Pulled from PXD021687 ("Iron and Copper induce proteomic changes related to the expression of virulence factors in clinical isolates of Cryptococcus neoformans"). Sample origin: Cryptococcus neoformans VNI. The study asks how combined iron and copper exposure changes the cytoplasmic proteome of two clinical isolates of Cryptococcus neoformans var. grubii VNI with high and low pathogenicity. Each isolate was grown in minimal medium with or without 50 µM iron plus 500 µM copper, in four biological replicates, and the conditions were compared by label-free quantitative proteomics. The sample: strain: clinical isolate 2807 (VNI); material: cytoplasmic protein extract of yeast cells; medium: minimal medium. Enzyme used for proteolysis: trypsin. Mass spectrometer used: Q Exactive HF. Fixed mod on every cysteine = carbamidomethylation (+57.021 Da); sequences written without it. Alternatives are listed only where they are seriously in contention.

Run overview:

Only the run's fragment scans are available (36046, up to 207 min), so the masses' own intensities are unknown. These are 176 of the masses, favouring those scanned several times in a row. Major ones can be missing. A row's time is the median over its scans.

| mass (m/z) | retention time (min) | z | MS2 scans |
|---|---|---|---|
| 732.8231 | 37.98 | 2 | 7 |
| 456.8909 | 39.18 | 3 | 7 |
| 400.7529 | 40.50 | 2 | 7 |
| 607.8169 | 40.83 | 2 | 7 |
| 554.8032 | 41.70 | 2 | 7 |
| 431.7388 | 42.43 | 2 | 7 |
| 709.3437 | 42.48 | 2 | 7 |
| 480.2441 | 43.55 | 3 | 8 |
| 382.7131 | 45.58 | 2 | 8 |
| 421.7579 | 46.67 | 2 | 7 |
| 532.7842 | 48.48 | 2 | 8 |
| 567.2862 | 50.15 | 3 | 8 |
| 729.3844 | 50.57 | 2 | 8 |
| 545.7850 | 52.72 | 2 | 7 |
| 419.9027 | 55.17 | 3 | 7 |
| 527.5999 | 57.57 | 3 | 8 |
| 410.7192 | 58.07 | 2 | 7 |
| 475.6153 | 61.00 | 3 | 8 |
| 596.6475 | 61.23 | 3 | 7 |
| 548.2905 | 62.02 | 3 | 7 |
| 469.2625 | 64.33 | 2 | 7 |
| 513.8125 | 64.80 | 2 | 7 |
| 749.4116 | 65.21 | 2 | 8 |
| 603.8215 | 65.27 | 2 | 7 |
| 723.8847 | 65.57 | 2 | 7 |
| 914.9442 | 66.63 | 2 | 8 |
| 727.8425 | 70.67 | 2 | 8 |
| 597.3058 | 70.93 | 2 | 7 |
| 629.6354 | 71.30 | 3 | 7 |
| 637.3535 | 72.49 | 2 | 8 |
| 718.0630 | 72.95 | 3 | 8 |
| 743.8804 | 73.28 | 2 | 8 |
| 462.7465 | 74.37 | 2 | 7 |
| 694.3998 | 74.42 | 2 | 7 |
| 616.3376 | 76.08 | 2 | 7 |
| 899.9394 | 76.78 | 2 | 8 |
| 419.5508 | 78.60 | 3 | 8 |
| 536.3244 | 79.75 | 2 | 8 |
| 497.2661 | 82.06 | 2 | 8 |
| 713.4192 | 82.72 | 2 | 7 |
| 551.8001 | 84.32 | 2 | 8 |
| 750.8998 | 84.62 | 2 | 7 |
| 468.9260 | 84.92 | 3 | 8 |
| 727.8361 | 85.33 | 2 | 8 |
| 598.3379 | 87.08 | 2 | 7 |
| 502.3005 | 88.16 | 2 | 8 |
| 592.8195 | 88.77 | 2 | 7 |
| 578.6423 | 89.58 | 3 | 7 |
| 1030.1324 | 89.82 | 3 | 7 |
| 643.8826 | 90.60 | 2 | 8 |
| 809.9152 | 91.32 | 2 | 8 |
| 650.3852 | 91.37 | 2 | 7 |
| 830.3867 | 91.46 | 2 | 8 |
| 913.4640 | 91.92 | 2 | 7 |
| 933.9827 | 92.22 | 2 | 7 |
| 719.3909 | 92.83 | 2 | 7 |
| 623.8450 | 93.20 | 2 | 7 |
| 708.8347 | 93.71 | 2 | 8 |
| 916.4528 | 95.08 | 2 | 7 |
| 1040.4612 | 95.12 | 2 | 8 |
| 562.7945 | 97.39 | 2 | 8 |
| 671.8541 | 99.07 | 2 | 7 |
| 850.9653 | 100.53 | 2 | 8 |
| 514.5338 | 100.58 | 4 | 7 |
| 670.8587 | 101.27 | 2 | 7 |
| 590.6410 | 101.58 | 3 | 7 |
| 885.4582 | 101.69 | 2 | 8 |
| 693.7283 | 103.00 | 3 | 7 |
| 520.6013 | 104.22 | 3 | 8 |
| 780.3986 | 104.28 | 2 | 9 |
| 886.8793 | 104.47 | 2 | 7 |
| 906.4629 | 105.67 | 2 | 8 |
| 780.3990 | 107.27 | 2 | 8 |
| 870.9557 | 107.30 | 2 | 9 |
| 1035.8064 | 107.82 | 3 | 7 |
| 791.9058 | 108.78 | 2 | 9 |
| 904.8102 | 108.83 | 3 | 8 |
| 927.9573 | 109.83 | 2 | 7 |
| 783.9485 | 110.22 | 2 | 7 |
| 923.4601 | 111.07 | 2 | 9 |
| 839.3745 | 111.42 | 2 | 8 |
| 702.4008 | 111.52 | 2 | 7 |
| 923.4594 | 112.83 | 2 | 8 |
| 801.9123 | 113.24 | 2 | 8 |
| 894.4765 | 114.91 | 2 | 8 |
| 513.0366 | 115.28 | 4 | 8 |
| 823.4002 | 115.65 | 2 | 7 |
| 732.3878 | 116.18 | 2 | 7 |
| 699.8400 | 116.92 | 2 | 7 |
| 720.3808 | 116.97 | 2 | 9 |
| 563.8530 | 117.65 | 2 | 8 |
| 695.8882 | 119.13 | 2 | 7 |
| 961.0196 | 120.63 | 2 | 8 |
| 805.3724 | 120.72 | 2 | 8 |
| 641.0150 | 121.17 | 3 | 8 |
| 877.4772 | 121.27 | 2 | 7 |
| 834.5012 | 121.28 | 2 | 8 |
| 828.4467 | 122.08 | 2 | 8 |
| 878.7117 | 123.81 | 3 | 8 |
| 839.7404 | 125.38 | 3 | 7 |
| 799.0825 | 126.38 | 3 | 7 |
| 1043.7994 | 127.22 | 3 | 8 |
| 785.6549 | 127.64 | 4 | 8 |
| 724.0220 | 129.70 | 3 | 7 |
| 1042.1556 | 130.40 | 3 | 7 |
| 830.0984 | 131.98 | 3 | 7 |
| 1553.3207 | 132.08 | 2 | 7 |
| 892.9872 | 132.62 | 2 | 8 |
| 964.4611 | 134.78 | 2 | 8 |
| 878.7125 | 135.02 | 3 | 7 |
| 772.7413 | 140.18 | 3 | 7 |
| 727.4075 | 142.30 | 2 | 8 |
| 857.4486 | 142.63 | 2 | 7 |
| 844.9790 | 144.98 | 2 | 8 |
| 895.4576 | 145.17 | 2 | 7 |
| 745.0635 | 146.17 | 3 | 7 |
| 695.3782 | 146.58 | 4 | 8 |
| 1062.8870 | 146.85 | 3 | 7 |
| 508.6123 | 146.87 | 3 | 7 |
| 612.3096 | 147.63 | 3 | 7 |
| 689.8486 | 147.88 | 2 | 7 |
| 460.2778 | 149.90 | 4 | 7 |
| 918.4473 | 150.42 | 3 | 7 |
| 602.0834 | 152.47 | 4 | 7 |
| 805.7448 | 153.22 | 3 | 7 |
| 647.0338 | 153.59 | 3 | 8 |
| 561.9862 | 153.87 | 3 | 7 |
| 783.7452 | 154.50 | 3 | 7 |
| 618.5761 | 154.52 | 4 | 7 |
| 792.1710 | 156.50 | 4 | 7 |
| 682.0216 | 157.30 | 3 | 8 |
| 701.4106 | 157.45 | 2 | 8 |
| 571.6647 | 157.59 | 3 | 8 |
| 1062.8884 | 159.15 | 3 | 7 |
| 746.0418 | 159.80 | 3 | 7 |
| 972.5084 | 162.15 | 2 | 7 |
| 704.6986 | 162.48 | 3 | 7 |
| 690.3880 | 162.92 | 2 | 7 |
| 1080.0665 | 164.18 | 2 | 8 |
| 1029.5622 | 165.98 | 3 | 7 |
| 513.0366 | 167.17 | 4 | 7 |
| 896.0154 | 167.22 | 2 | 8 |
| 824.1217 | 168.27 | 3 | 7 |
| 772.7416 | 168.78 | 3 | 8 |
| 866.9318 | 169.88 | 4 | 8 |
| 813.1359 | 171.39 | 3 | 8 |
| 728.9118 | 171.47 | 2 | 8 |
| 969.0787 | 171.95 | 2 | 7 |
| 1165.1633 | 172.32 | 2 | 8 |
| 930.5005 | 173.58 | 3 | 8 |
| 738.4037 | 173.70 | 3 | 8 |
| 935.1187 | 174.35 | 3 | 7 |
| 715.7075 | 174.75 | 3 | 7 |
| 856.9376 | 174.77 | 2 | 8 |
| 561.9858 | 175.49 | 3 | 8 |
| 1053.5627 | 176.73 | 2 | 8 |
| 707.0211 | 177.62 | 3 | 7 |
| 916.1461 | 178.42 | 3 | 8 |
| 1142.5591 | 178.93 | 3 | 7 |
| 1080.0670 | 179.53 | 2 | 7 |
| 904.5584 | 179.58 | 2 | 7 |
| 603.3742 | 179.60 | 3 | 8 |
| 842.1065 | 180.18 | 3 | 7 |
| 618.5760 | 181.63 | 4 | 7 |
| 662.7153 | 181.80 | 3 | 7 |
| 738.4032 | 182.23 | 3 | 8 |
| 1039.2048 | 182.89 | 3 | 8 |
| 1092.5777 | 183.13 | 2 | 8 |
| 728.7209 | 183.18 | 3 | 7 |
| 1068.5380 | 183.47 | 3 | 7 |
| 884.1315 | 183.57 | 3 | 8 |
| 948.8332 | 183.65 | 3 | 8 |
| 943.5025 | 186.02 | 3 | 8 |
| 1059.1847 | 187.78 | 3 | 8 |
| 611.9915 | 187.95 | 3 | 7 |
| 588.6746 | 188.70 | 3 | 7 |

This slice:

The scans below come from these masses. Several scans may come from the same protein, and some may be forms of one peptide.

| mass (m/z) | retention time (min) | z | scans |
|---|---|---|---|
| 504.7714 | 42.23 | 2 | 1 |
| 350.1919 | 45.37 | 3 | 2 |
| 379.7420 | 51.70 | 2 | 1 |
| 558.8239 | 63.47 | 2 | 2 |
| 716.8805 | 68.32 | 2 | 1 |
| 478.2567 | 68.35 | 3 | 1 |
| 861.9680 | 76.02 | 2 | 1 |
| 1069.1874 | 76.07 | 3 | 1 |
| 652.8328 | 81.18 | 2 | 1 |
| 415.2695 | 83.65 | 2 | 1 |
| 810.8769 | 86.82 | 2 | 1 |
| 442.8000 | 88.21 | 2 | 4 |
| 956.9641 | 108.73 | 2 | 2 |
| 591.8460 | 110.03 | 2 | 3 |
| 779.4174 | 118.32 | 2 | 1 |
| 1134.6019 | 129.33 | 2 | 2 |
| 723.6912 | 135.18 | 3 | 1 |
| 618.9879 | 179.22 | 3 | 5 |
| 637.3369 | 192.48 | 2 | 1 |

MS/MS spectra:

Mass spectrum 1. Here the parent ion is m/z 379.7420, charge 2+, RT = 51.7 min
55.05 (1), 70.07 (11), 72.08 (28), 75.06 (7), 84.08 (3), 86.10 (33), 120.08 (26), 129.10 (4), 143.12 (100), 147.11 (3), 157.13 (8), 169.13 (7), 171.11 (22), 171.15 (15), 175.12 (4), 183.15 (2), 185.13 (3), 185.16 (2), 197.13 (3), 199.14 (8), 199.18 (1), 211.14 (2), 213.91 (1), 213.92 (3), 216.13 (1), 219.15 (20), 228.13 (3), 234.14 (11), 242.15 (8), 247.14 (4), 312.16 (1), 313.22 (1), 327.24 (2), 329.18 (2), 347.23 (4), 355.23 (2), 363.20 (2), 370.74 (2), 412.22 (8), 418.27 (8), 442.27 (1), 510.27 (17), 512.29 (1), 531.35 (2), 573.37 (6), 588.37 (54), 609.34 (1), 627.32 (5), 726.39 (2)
Ranking: {"GIGLAISK": 0.99}
From: Cytoplasmic protein (CNAG_05657, J9VXU1)
Interpreted peaks: {"immonium K-17": 84.08, "immonium L/I": 86.10, "y1-18": 129.10, "a2": 143.12, "y1": 147.11, "internal LA-28": 157.13, "b2": 171.11, "internal LA": 185.13, "y2-18": 216.13, "b3": 228.13, "y2": 234.14, "internal GLA": 242.15, "y3": 347.23, "internal IGLA": 355.23, "p-18^2": 370.74, "y4": 418.27, "y5": 531.35, "y6": 588.37}

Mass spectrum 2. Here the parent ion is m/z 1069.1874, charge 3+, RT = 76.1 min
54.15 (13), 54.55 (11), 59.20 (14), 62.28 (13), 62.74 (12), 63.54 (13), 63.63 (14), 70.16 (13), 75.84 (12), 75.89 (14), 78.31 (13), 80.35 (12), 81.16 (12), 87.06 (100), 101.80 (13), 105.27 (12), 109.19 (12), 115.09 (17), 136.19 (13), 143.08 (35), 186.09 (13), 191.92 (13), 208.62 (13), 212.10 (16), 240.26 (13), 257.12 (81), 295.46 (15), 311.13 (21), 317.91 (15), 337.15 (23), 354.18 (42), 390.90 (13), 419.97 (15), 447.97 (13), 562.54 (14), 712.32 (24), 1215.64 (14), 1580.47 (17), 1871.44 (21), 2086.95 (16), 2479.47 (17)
Ranking: {"AANPPSGDQPLNPQDGAGAGNPEGDRYVISIK": 0.60}
From: 26S proteasome regulatory subunit 7 homolog (CNAG_07719, J9VQC7), if the peptide is right
Interpreted peaks: {"immonium N": 87.06, "a2": 115.09, "b2": 143.08, "internal GAG": 186.09, "b3": 257.12, "b4-17": 337.15, "b4": 354.18}

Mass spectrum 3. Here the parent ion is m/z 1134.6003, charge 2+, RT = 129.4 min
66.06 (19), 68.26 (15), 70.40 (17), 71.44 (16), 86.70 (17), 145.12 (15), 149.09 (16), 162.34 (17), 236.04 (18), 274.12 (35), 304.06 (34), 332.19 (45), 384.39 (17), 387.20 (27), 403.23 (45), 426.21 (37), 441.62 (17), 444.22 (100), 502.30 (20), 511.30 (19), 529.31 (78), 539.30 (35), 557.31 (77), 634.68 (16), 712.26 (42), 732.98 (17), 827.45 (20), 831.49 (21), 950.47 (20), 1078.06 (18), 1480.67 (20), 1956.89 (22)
Ranking: {"SWLGLPVSVNSVSDPIDVANAK": 0.90}
From: Cytoplasmic protein (CNAG_05657, J9VXU1)
Interpreted peaks: {"b2": 274.12, "y3": 332.19, "b3": 387.20, "y4": 403.23, "b4-18": 426.21, "b4": 444.22, "y5": 502.30, "a5": 529.31, "b5-18": 539.30, "b5": 557.31, "y8": 827.45}

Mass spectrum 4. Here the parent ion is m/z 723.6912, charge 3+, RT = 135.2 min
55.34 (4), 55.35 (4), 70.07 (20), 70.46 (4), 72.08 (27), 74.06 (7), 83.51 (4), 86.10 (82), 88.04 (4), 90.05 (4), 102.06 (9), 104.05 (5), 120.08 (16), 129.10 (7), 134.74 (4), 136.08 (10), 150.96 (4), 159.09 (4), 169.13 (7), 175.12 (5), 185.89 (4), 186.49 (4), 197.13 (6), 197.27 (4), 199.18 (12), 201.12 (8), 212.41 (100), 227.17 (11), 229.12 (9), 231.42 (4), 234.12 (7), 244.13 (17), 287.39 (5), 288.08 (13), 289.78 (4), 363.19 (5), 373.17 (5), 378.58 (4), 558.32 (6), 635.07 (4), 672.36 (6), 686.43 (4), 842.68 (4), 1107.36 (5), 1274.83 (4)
Ranking: no reliable match

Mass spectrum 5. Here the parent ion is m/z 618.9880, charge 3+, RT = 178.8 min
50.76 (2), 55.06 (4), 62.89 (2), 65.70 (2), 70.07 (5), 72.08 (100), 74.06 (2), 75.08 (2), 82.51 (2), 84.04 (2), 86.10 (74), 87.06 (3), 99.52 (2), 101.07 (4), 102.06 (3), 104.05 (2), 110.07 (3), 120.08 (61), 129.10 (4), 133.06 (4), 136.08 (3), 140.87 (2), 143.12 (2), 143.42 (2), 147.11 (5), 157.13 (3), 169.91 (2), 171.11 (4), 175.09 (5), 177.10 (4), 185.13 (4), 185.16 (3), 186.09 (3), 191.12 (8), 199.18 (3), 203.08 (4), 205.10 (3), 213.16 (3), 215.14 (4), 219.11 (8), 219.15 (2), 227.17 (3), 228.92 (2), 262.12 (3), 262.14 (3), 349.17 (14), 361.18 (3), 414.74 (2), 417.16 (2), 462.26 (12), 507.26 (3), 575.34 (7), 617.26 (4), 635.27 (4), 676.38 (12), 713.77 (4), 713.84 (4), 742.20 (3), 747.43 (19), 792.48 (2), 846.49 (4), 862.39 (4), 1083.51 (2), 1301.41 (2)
Ranking: {"FATADEIGGFVATLLSDK": 0.99}
From: Cytoplasmic protein (CNAG_05657, J9VXU1)
Interpreted peaks: {"immonium V": 72.08, "y1^2": 74.06, "immonium E-18": 84.04, "immonium L/I": 86.10, "immonium E": 102.06, "immonium F": 120.08, "y1-18": 129.10, "internal IG-28": 143.12, "y1": 147.11, "internal IG": 171.11, "y3^2": 175.09, "internal GF-28": 177.10, "a2": 191.12, "internal LL-28": 199.18, "internal GF": 205.10, "internal TL": 215.14, "b2": 219.11, "internal LL": 227.17, "internal GGF": 262.12, "y2": 262.14, "y3": 349.17, "internal GGFV": 361.18, "y8-18^2": 414.74, "internal TADE": 417.16, "y4": 462.26, "y5": 575.34, "b6-18": 617.26, "b6": 635.27, "y6": 676.38, "y7": 747.43, "y8": 846.49, "b9": 862.39}

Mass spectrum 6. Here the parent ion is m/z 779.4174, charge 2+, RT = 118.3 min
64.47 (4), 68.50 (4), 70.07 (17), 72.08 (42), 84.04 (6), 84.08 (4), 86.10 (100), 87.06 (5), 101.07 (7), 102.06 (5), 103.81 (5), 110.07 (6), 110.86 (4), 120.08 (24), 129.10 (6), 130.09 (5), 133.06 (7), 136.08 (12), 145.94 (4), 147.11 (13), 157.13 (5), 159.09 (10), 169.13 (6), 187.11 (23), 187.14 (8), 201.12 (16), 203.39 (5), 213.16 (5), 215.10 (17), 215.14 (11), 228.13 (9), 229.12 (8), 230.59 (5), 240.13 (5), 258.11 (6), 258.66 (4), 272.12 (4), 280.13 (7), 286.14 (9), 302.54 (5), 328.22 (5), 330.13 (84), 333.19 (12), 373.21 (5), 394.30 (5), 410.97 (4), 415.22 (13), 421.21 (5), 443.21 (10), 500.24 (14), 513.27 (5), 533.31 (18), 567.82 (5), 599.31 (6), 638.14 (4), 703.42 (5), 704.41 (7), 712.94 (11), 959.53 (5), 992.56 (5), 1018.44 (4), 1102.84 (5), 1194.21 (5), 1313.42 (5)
Ranking: {"DVDIGVANAGISLWK": 0.99}
From: Cytoplasmic protein (CNAG_05657, J9VXU1)
Interpreted peaks: {"immonium V": 72.08, "immonium K-17": 84.08, "immonium L/I": 86.10, "immonium N": 87.06, "y1-18": 129.10, "y1-17": 130.09, "y1": 147.11, "immonium W": 159.09, "a2": 187.11, "internal IS": 201.12, "b2": 215.10, "internal GVA": 228.13, "internal DI": 229.12, "internal DIG": 286.14, "b3": 330.13, "y2": 333.19, "a4": 415.22, "b4": 443.21, "b5": 500.24, "y4": 533.31, "b6": 599.31, "y6": 703.42, "y9": 959.53}

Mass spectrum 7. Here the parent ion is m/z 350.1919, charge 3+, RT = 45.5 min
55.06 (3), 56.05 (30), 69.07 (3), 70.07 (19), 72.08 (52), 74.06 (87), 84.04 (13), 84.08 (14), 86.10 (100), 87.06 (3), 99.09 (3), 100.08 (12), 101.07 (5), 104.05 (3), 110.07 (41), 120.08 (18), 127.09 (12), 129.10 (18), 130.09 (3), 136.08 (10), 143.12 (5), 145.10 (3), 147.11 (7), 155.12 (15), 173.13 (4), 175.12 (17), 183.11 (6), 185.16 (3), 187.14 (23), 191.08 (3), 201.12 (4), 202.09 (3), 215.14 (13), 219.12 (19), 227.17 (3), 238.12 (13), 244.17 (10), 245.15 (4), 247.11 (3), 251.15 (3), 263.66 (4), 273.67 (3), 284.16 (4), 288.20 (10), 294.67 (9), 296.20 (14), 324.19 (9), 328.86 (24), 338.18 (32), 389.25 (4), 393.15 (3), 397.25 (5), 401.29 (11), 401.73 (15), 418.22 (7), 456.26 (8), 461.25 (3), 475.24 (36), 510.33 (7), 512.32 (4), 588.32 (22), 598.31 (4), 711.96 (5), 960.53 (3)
Ranking: {"M(+15.99)VTLLHYR": 0.99}
From: Sm protein B (CNAG_04840, J9W045)
Interpreted peaks: {"immonium V": 72.08, "immonium T": 74.06, "immonium L/I": 86.10, "immonium M": 104.05, "immonium H": 110.07, "immonium Y": 136.08, "internal VT-28": 173.13, "y1": 175.12, "b2-64": 183.11, "internal TL-28": 187.14, "internal VT": 201.12, "internal TL": 215.14, "a2": 219.12, "internal LL": 227.17, "y3^2": 238.12, "b2": 247.11, "internal LH": 251.15, "b3-64": 284.16, "y4^2": 294.67, "p-64^3": 328.86, "y2": 338.18, "b4-64": 397.25, "y6^2": 401.73, "b4": 461.25, "y3": 475.24, "b5-64": 510.33, "y4": 588.32}

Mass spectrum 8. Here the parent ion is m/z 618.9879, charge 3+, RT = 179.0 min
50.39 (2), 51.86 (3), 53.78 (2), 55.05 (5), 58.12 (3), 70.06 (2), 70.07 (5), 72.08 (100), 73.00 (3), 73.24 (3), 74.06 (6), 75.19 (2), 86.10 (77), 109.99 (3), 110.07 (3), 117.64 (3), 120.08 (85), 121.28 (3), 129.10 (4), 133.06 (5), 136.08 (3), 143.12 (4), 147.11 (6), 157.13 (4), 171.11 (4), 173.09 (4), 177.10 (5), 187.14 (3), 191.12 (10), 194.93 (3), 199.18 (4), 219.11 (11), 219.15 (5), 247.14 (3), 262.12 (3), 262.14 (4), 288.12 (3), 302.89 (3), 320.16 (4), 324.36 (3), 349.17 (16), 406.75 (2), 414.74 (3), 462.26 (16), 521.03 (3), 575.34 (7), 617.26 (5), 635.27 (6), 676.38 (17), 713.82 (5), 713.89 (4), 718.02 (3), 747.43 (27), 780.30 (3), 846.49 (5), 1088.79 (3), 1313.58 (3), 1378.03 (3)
The same precursor as scan 5 and at about the same time. Recurring here: scan 5's y1^2, y2, y3, y4, y5, y6, y7 and y8.
Ranking: {"FATADEIGGFVATLLSDK": 0.99}
From: Cytoplasmic protein (CNAG_05657, J9VXU1)
Interpreted peaks: {"immonium V": 72.08, "y1^2": 74.06, "immonium L/I": 86.10, "immonium F": 120.08, "y1-18": 129.10, "internal IG-28": 143.12, "y1": 147.11, "internal IG": 171.11, "internal AT": 173.09, "a2": 191.12, "b2": 219.11, "internal FV-28": 219.15, "internal FV": 247.14, "internal GGF": 262.12, "y2": 262.14, "internal TAD": 288.12, "b3": 320.16, "y3": 349.17, "y8-18^2": 414.74, "y4": 462.26, "y5": 575.34, "b6-18": 617.26, "b6": 635.27, "y6": 676.38, "y7": 747.43, "y8": 846.49}

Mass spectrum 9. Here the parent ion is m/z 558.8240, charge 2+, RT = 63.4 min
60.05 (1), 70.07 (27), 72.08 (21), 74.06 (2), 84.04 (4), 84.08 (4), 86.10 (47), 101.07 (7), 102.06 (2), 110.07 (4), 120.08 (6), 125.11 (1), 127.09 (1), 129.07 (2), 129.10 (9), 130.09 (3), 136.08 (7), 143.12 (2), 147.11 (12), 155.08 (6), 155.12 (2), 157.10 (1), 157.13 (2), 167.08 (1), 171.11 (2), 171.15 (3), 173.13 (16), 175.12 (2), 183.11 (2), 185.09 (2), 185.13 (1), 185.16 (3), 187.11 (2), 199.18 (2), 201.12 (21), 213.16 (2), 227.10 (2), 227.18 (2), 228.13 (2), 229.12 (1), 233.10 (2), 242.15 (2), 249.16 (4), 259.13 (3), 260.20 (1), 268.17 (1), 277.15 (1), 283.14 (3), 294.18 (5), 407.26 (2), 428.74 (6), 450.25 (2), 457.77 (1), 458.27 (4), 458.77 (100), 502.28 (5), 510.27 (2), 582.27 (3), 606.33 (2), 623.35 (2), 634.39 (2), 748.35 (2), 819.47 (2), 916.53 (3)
Ranking: none found

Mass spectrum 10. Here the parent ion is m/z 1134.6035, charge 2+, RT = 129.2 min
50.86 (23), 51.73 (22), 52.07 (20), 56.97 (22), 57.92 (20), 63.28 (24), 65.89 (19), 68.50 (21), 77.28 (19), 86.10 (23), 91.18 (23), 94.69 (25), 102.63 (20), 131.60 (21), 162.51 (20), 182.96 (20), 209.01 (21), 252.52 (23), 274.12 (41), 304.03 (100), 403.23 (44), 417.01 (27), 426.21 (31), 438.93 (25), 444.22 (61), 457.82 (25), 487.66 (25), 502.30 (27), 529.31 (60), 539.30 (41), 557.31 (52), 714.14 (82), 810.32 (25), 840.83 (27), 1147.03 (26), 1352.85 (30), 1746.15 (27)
The same precursor as scan 3 and at about the same time. Recurring here: that scan's b2, b4, b5, y4 and y5.
Ranking: {"SWLGLPVSVNSVSDPIDVANAK": 0.60}
From: Cytoplasmic protein (CNAG_05657, J9VXU1), if the peptide is right
Interpreted peaks: {"immonium L/I": 86.10, "b2": 274.12, "y4": 403.23, "b4-18": 426.21, "b4": 444.22, "y5": 502.30, "a5": 529.31, "b5-18": 539.30, "b5": 557.31}

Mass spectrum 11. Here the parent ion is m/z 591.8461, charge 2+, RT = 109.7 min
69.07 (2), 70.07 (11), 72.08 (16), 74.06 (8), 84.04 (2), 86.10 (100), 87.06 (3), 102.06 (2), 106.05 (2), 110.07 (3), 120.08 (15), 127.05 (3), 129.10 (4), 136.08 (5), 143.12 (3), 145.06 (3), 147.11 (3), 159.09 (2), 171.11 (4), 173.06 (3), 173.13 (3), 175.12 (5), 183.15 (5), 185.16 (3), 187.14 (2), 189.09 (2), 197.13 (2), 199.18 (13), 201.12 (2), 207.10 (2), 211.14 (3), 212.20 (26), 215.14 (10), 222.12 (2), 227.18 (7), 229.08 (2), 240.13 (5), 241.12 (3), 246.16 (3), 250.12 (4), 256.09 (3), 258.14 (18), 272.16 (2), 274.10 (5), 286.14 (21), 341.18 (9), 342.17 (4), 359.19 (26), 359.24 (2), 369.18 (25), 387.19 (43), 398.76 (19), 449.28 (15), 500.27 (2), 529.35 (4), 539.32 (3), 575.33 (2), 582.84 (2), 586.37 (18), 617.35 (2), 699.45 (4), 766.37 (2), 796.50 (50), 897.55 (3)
Ranking: no confident match

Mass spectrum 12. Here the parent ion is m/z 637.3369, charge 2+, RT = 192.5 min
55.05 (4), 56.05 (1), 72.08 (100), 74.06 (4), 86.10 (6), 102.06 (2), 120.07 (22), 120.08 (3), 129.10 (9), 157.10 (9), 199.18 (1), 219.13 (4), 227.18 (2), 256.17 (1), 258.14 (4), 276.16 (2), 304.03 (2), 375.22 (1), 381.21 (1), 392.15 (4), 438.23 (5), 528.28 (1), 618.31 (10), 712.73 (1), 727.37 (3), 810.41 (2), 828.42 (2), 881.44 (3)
Ranking: no confident match

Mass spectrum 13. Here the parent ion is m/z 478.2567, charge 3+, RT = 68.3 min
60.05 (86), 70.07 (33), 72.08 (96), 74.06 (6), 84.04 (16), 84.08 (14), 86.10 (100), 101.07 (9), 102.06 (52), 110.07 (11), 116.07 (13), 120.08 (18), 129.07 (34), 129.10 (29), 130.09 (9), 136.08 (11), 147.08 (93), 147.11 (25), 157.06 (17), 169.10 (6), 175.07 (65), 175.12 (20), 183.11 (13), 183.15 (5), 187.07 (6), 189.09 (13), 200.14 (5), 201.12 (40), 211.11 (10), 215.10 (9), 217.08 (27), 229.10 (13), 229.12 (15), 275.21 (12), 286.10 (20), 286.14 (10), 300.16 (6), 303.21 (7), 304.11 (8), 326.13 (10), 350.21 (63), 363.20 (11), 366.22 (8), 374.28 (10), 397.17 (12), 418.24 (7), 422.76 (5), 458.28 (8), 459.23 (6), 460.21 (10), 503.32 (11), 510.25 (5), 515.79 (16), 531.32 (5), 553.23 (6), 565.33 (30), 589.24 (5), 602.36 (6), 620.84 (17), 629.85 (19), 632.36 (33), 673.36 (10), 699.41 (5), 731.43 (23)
Ranking: {"SSEVDALVEEVKK": 0.99}
From: Cytoplasmic protein (CNAG_05657, J9VXU1)
Interpreted peaks: {"a1": 60.05, "immonium V": 72.08, "y1^2": 74.06, "immonium E-18": 84.04, "immonium K-17": 84.08, "immonium L/I": 86.10, "immonium E": 102.06, "y1-18": 129.10, "y1-17": 130.09, "a2": 147.08, "y1": 147.11, "b2-18": 157.06, "b2": 175.07, "internal DA": 187.07, "internal SE-28": 189.09, "internal EV-28": 201.12, "internal EV-18": 211.11, "internal VD": 215.10, "internal SE": 217.08, "internal EV": 229.12, "y2": 275.21, "b3-18": 286.10, "internal VDA": 286.14, "internal DAL": 300.16, "b3": 304.11, "y6^2": 366.22, "y3": 374.28, "y7^2": 422.76, "y8^2": 458.28, "y4": 503.32, "y9^2": 515.79, "y10^2": 565.33, "b6": 589.24, "y11-18^2": 620.84, "y11^2": 629.85, "y5": 632.36, "y12^2": 673.36, "y6": 731.43}

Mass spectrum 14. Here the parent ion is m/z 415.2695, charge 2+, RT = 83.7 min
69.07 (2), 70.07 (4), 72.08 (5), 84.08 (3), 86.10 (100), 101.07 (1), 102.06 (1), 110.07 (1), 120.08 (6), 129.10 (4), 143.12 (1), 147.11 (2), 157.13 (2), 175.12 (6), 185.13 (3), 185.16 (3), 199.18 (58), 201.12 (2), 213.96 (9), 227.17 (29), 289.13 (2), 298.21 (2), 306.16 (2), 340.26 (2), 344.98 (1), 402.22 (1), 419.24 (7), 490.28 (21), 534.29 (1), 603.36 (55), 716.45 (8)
Ranking: {"ILLAIMR": 0.99}
From: Cytochrome b5 heme-binding domain-containing protein (CNAG_01771, J9VZA7)
Interpreted peaks: {"immonium L/I": 86.10, "internal LA-28": 157.13, "y1": 175.12, "internal LA": 185.13, "a2": 199.18, "b2": 227.17, "y2-17": 289.13, "internal LLA": 298.21, "y2": 306.16, "b3": 340.26, "y3-17": 402.22, "y3": 419.24, "y4": 490.28, "y5": 603.36, "y6": 716.45}

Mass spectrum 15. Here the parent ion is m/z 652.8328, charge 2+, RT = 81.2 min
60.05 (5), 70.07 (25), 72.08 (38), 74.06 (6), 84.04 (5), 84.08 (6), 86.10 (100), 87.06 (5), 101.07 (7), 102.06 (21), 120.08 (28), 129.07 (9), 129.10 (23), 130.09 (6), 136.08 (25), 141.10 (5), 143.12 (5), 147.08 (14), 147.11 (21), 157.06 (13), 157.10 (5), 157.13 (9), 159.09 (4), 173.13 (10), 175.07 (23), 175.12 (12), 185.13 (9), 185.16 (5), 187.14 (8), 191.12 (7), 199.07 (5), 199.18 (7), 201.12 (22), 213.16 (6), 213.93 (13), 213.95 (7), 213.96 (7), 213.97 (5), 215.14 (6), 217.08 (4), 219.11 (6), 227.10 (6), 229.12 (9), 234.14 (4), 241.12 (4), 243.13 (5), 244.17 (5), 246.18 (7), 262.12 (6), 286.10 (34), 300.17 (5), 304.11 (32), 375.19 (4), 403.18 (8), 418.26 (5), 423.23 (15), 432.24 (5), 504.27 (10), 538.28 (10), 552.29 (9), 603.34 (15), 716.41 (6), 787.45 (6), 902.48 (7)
Relative to scan 13, the neutral mass is about 128.10 Da lighter. Shared peaks include that scan's b2, b3 and y1. Moved by the same mass: scan 13's y3 to 246.18 (y2 here), y5 to 504.27 (y4 here), y6 to 603.34 (y5 here).
Ranking: {"SSEVDALVEEVK": 0.99}
From: Cytoplasmic protein (CNAG_05657, J9VXU1)
Interpreted peaks: {"a1": 60.05, "immonium V": 72.08, "immonium E-18": 84.04, "immonium K-17": 84.08, "immonium L/I": 86.10, "immonium E": 102.06, "y1-18": 129.10, "y1-17": 130.09, "a2": 147.08, "y1": 147.11, "b2-18": 157.06, "internal AL-28": 157.13, "b2": 175.07, "internal AL": 185.13, "internal LV-28": 185.16, "internal SE-18": 199.07, "internal EV-28": 201.12, "internal LV": 213.16, "internal SE": 217.08, "internal EV": 229.12, "y2": 246.18, "b3-18": 286.10, "b3": 304.11, "a4": 375.19, "b4": 403.18, "y4": 504.27, "y5": 603.34, "y6": 716.41, "y7": 787.45, "y8": 902.48}

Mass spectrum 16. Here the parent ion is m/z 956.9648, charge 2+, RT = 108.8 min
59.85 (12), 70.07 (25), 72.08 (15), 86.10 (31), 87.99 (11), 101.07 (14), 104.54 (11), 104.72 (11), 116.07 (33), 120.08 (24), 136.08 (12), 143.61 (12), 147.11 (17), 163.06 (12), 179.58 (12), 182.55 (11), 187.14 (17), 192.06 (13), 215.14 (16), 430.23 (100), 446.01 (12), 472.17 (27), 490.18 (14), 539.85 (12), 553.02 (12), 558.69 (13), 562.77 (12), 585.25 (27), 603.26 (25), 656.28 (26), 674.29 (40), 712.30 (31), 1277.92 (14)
Ranking: {"ESDTGLAPANLWDIPADK": 0.90}
From: 26S proteasome regulatory subunit 7 homolog (CNAG_07719, J9VQC7)
Interpreted peaks: {"immonium P": 70.07, "immonium L/I": 86.10, "y1": 147.11, "y4": 430.23, "b5-18": 472.17, "b5": 490.18, "b6-18": 585.25, "b6": 603.26, "b7-18": 656.28, "b7": 674.29}

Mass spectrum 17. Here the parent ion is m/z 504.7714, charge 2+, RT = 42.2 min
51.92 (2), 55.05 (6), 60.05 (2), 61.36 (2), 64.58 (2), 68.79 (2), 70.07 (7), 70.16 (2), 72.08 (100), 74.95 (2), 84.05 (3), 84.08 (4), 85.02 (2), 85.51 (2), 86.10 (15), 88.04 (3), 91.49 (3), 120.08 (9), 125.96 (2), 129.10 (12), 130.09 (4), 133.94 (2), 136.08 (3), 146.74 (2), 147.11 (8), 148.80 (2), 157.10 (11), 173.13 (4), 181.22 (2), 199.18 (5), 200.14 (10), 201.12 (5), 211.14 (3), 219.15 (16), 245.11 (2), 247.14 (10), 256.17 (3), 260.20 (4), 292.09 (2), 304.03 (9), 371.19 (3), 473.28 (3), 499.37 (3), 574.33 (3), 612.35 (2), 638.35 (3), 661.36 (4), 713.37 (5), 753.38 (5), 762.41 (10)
Ranking: {"VGVDQVTYK": 0.95}
From: 26S proteasome regulatory subunit 7 homolog (CNAG_07719, J9VQC7)
Interpreted peaks: {"immonium V": 72.08, "immonium Q-17": 84.05, "immonium K-17": 84.08, "immonium D": 88.04, "a2": 129.10, "y1-17": 130.09, "immonium Y": 136.08, "y1": 147.11, "b2": 157.10, "internal VT-28": 173.13, "internal VT": 201.12, "b3": 256.17, "b4": 371.19, "y5": 638.35, "y6": 753.38}
Likely co-fragmented peptide: VFTSTLQGR [z=2] - b2 247.14, y4 473.28, y5 574.33, y6 661.36, y7 762.41

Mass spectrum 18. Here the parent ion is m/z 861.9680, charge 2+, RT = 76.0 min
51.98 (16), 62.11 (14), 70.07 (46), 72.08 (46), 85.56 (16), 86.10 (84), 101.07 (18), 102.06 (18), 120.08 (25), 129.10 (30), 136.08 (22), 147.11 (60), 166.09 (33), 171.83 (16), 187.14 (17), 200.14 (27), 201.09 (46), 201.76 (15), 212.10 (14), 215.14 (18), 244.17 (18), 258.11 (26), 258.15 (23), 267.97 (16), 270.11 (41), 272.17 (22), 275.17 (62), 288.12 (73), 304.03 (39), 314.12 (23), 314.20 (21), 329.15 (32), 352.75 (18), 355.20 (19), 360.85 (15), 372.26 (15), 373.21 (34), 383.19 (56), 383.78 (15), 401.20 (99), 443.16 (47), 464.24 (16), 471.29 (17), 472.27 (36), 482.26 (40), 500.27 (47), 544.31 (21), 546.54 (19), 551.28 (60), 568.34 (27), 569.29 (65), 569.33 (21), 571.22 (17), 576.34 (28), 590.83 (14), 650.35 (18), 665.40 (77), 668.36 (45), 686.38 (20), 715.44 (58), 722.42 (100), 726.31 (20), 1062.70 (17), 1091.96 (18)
Ranking: {"GETIVSVSVEGPPPVQK": 0.99}
From: Sm protein B (CNAG_04840, J9W045)
Interpreted peaks: {"immonium P": 70.07, "immonium V": 72.08, "immonium L/I": 86.10, "immonium Q": 101.07, "immonium E": 102.06, "y1-18": 129.10, "y1": 147.11, "internal TI-28": 187.14, "internal TI": 215.14, "y2-17": 258.15, "b3-18": 270.11, "y2": 275.17, "b3": 288.12, "internal TIV": 314.20, "a4": 373.21, "b4-18": 383.19, "b4": 401.20, "y4": 471.29, "a5": 472.27, "b5-18": 482.26, "b5": 500.27, "y5": 568.34, "b6-18": 569.29, "y6": 665.40, "b7-18": 668.36, "y7": 722.42}

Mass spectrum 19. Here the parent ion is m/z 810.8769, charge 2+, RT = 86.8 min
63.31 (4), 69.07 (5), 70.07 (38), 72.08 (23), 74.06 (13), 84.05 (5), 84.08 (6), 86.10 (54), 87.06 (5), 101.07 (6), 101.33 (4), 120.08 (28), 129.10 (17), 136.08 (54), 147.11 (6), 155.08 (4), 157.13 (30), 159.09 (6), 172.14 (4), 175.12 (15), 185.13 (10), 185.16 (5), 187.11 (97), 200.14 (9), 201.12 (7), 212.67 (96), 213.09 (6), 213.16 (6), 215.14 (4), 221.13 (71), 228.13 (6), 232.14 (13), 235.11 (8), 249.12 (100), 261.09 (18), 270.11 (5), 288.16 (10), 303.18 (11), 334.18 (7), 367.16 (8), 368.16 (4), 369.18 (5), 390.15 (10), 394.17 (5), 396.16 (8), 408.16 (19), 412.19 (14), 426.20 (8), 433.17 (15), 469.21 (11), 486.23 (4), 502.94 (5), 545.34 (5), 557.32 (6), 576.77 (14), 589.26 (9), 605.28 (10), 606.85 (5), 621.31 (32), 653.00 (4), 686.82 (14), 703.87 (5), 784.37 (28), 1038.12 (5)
Ranking: {"TFYGPDGVYGNFAGR": 0.99}
From: Cytochrome b5 heme-binding domain-containing protein (CNAG_01771, J9VZA7)
Interpreted peaks: {"immonium P": 70.07, "immonium V": 72.08, "a1": 74.06, "immonium N": 87.06, "immonium F": 120.08, "immonium Y": 136.08, "internal GP": 155.08, "y1": 175.12, "internal PD": 213.09, "a2": 221.13, "y2": 232.14, "b2": 249.12, "internal GPD": 270.11, "y3": 303.18, "internal FYG": 368.16, "internal PDGV": 369.18, "b3-18": 394.17, "b3": 412.19, "internal YGPD": 433.17, "b4": 469.21, "y11^2": 576.77, "internal PDGVYG": 589.26, "y12^2": 605.28, "y6": 621.31, "y13^2": 686.82, "y7": 784.37}

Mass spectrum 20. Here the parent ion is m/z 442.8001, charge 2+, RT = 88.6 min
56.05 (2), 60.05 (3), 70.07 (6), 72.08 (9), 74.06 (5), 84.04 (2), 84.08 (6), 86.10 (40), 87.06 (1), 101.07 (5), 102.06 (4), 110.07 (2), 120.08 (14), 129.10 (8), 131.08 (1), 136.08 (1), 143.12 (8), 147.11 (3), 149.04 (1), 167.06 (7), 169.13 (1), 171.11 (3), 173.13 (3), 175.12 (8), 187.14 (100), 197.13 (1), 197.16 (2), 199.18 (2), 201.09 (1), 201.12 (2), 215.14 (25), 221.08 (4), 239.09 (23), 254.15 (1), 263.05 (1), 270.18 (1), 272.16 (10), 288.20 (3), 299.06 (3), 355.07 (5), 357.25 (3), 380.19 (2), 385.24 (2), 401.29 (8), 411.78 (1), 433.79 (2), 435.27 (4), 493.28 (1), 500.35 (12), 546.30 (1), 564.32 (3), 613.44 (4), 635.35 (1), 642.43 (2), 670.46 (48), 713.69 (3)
Ranking: {"TLGLVILR": 0.99}
From: Sm protein B (CNAG_04840, J9W045)
Interpreted peaks: {"immonium V": 72.08, "a1": 74.06, "immonium L/I": 86.10, "internal LG-28": 143.12, "internal LG": 171.11, "y1": 175.12, "a2": 187.14, "b2-18": 197.13, "b2": 215.14, "b3-18": 254.15, "internal GLV": 270.18, "b3": 272.16, "y2": 288.20, "a4": 357.25, "b4": 385.24, "y3": 401.29, "p-18^2": 433.79, "y4": 500.35, "y5": 613.44, "y6": 670.46}

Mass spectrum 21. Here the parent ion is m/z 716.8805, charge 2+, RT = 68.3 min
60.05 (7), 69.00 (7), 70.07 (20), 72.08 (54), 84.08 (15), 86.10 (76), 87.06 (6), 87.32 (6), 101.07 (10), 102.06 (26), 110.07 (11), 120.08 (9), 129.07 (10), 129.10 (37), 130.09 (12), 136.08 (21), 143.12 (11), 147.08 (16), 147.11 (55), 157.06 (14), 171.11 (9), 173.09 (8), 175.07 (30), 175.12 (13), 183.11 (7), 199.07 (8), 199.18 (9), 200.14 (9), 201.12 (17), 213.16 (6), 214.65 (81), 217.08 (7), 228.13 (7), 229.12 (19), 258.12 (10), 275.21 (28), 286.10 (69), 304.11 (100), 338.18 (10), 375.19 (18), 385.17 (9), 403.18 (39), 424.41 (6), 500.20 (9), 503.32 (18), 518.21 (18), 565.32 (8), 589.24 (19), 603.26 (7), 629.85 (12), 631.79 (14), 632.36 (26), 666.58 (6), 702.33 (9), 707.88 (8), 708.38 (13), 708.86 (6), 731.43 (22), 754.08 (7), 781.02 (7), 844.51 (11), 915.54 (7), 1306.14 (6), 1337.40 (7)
The same neutral mass as scan 13, at another charge and at about the same time. The peaks in common include scan 13's b6, y1, y2, y4, y5, y6, y10^2 and y11^2.
Ranking: {"SSEVDALVEEVKK": 0.99}
From: Cytoplasmic protein (CNAG_05657, J9VXU1)
Interpreted peaks: {"a1": 60.05, "immonium V": 72.08, "immonium K-17": 84.08, "immonium L/I": 86.10, "immonium E": 102.06, "y1-18": 129.10, "y1-17": 130.09, "a2": 147.08, "y1": 147.11, "b2-18": 157.06, "b2": 175.07, "internal SE-18": 199.07, "internal EV-28": 201.12, "internal LV": 213.16, "internal SE": 217.08, "internal EV": 229.12, "y2": 275.21, "b3-18": 286.10, "b3": 304.11, "a4": 375.19, "b4-18": 385.17, "b4": 403.18, "b5-18": 500.20, "y4": 503.32, "b5": 518.21, "y10^2": 565.32, "b6": 589.24, "y11^2": 629.85, "y5": 632.36, "b7": 702.33, "p-18^2": 707.88, "p-18^2 iso1": 708.38, "y6": 731.43, "y7": 844.51}

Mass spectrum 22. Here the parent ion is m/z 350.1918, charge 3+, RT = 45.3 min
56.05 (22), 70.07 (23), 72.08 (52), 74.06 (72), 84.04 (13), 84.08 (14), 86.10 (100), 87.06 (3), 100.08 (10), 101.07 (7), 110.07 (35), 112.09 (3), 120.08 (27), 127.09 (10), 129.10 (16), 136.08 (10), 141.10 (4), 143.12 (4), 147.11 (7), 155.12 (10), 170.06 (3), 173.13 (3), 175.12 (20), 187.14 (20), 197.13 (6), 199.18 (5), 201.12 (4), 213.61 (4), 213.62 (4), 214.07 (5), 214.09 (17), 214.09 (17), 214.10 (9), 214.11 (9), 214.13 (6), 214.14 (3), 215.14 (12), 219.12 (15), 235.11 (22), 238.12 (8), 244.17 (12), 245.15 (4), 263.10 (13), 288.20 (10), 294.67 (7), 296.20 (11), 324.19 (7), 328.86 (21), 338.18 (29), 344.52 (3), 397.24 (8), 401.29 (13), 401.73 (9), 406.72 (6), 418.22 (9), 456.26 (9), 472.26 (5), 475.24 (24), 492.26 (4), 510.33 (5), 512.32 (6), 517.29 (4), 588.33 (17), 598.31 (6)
Same precursor as scan 7 and at about the same time. Recurring here: that scan's y1, y2, y3, y3^2, y4, y4^2 and y6^2.
Ranking: {"M(+15.99)VTLLHYR": 0.99}
From: Sm protein B (CNAG_04840, J9W045)
Interpreted peaks: {"immonium V": 72.08, "immonium T": 74.06, "immonium L/I": 86.10, "immonium H": 110.07, "immonium R-17": 112.09, "immonium Y": 136.08, "y1": 175.12, "a2": 219.12, "y3^2": 238.12, "y4^2": 294.67, "p-64^3": 328.86, "y2": 338.18, "p-17^3": 344.52, "b4-64": 397.24, "y6^2": 401.73, "y3": 475.24, "b5-64": 510.33, "y4": 588.33}

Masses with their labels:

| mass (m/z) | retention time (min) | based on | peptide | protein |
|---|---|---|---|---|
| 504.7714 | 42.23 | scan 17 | VGVDQVTYK | 26S proteasome regulatory subunit 7 homolog (J9VQC7) |
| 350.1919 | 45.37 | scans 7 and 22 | M(+15.99)VTLLHYR | Sm protein B (J9W045) |
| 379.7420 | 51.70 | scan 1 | GIGLAISK | Cytoplasmic protein (J9VXU1) |
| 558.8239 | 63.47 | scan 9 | unknown | - |
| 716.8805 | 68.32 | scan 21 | SSEVDALVEEVKK | Cytoplasmic protein (J9VXU1) |
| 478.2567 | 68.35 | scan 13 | SSEVDALVEEVKK | Cytoplasmic protein (J9VXU1) |
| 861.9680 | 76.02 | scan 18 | GETIVSVSVEGPPPVQK | Sm protein B (J9W045) |
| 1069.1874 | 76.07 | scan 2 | AANPPSGDQPLNPQDGAGAGNPEGDRYVISIK (uncertain) | 26S proteasome regulatory subunit 7 homolog (J9VQC7), if the peptide is right |
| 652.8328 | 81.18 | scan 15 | SSEVDALVEEVK | Cytoplasmic protein (J9VXU1) |
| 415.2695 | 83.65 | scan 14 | ILLAIMR | Cytochrome b5 heme-binding domain-containing protein (J9VZA7) |
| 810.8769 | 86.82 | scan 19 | TFYGPDGVYGNFAGR | Cytochrome b5 heme-binding domain-containing protein (J9VZA7) |
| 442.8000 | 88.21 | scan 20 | TLGLVILR | Sm protein B (J9W045) |
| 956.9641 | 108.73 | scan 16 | ESDTGLAPANLWDIPADK | 26S proteasome regulatory subunit 7 homolog (J9VQC7) |
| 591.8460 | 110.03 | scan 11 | unknown | - |
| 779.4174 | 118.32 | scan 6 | DVDIGVANAGISLWK | Cytoplasmic protein (J9VXU1) |
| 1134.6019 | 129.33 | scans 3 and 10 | SWLGLPVSVNSVSDPIDVANAK | Cytoplasmic protein (J9VXU1) |
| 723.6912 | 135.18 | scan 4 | unknown | - |
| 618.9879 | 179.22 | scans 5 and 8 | FATADEIGGFVATLLSDK | Cytoplasmic protein (J9VXU1) |
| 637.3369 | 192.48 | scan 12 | unknown | - |

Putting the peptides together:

- Scans 1, 3, 5, 6, 8, 13, 15 and 21: 6 peptides of Cytoplasmic protein (CNAG_05657, J9VXU1). These scans cover residues 20-27, 70-82, 87-101, 132-153 and 243-260 of its 281 residues. Scan 10 may belong here too.
- Scans 7, 18, 20 and 22: 3 peptides of Sm protein B (CNAG_04840, J9W045). These scans cover residues 11-18 and 74-98 of its 205 residues.
- Scans 14 and 19: 2 peptides of Cytochrome b5 heme-binding domain-containing protein (CNAG_01771, J9VZA7). These scans cover residues 66-72 and 95-109 of its 166 residues.
- Scans 16 and 17: 2 peptides of 26S proteasome regulatory subunit 7 homolog (CNAG_07719, J9VQC7). These scans cover residues 67-84 and 157-165 of its 450 residues. Scan 2 may belong here too.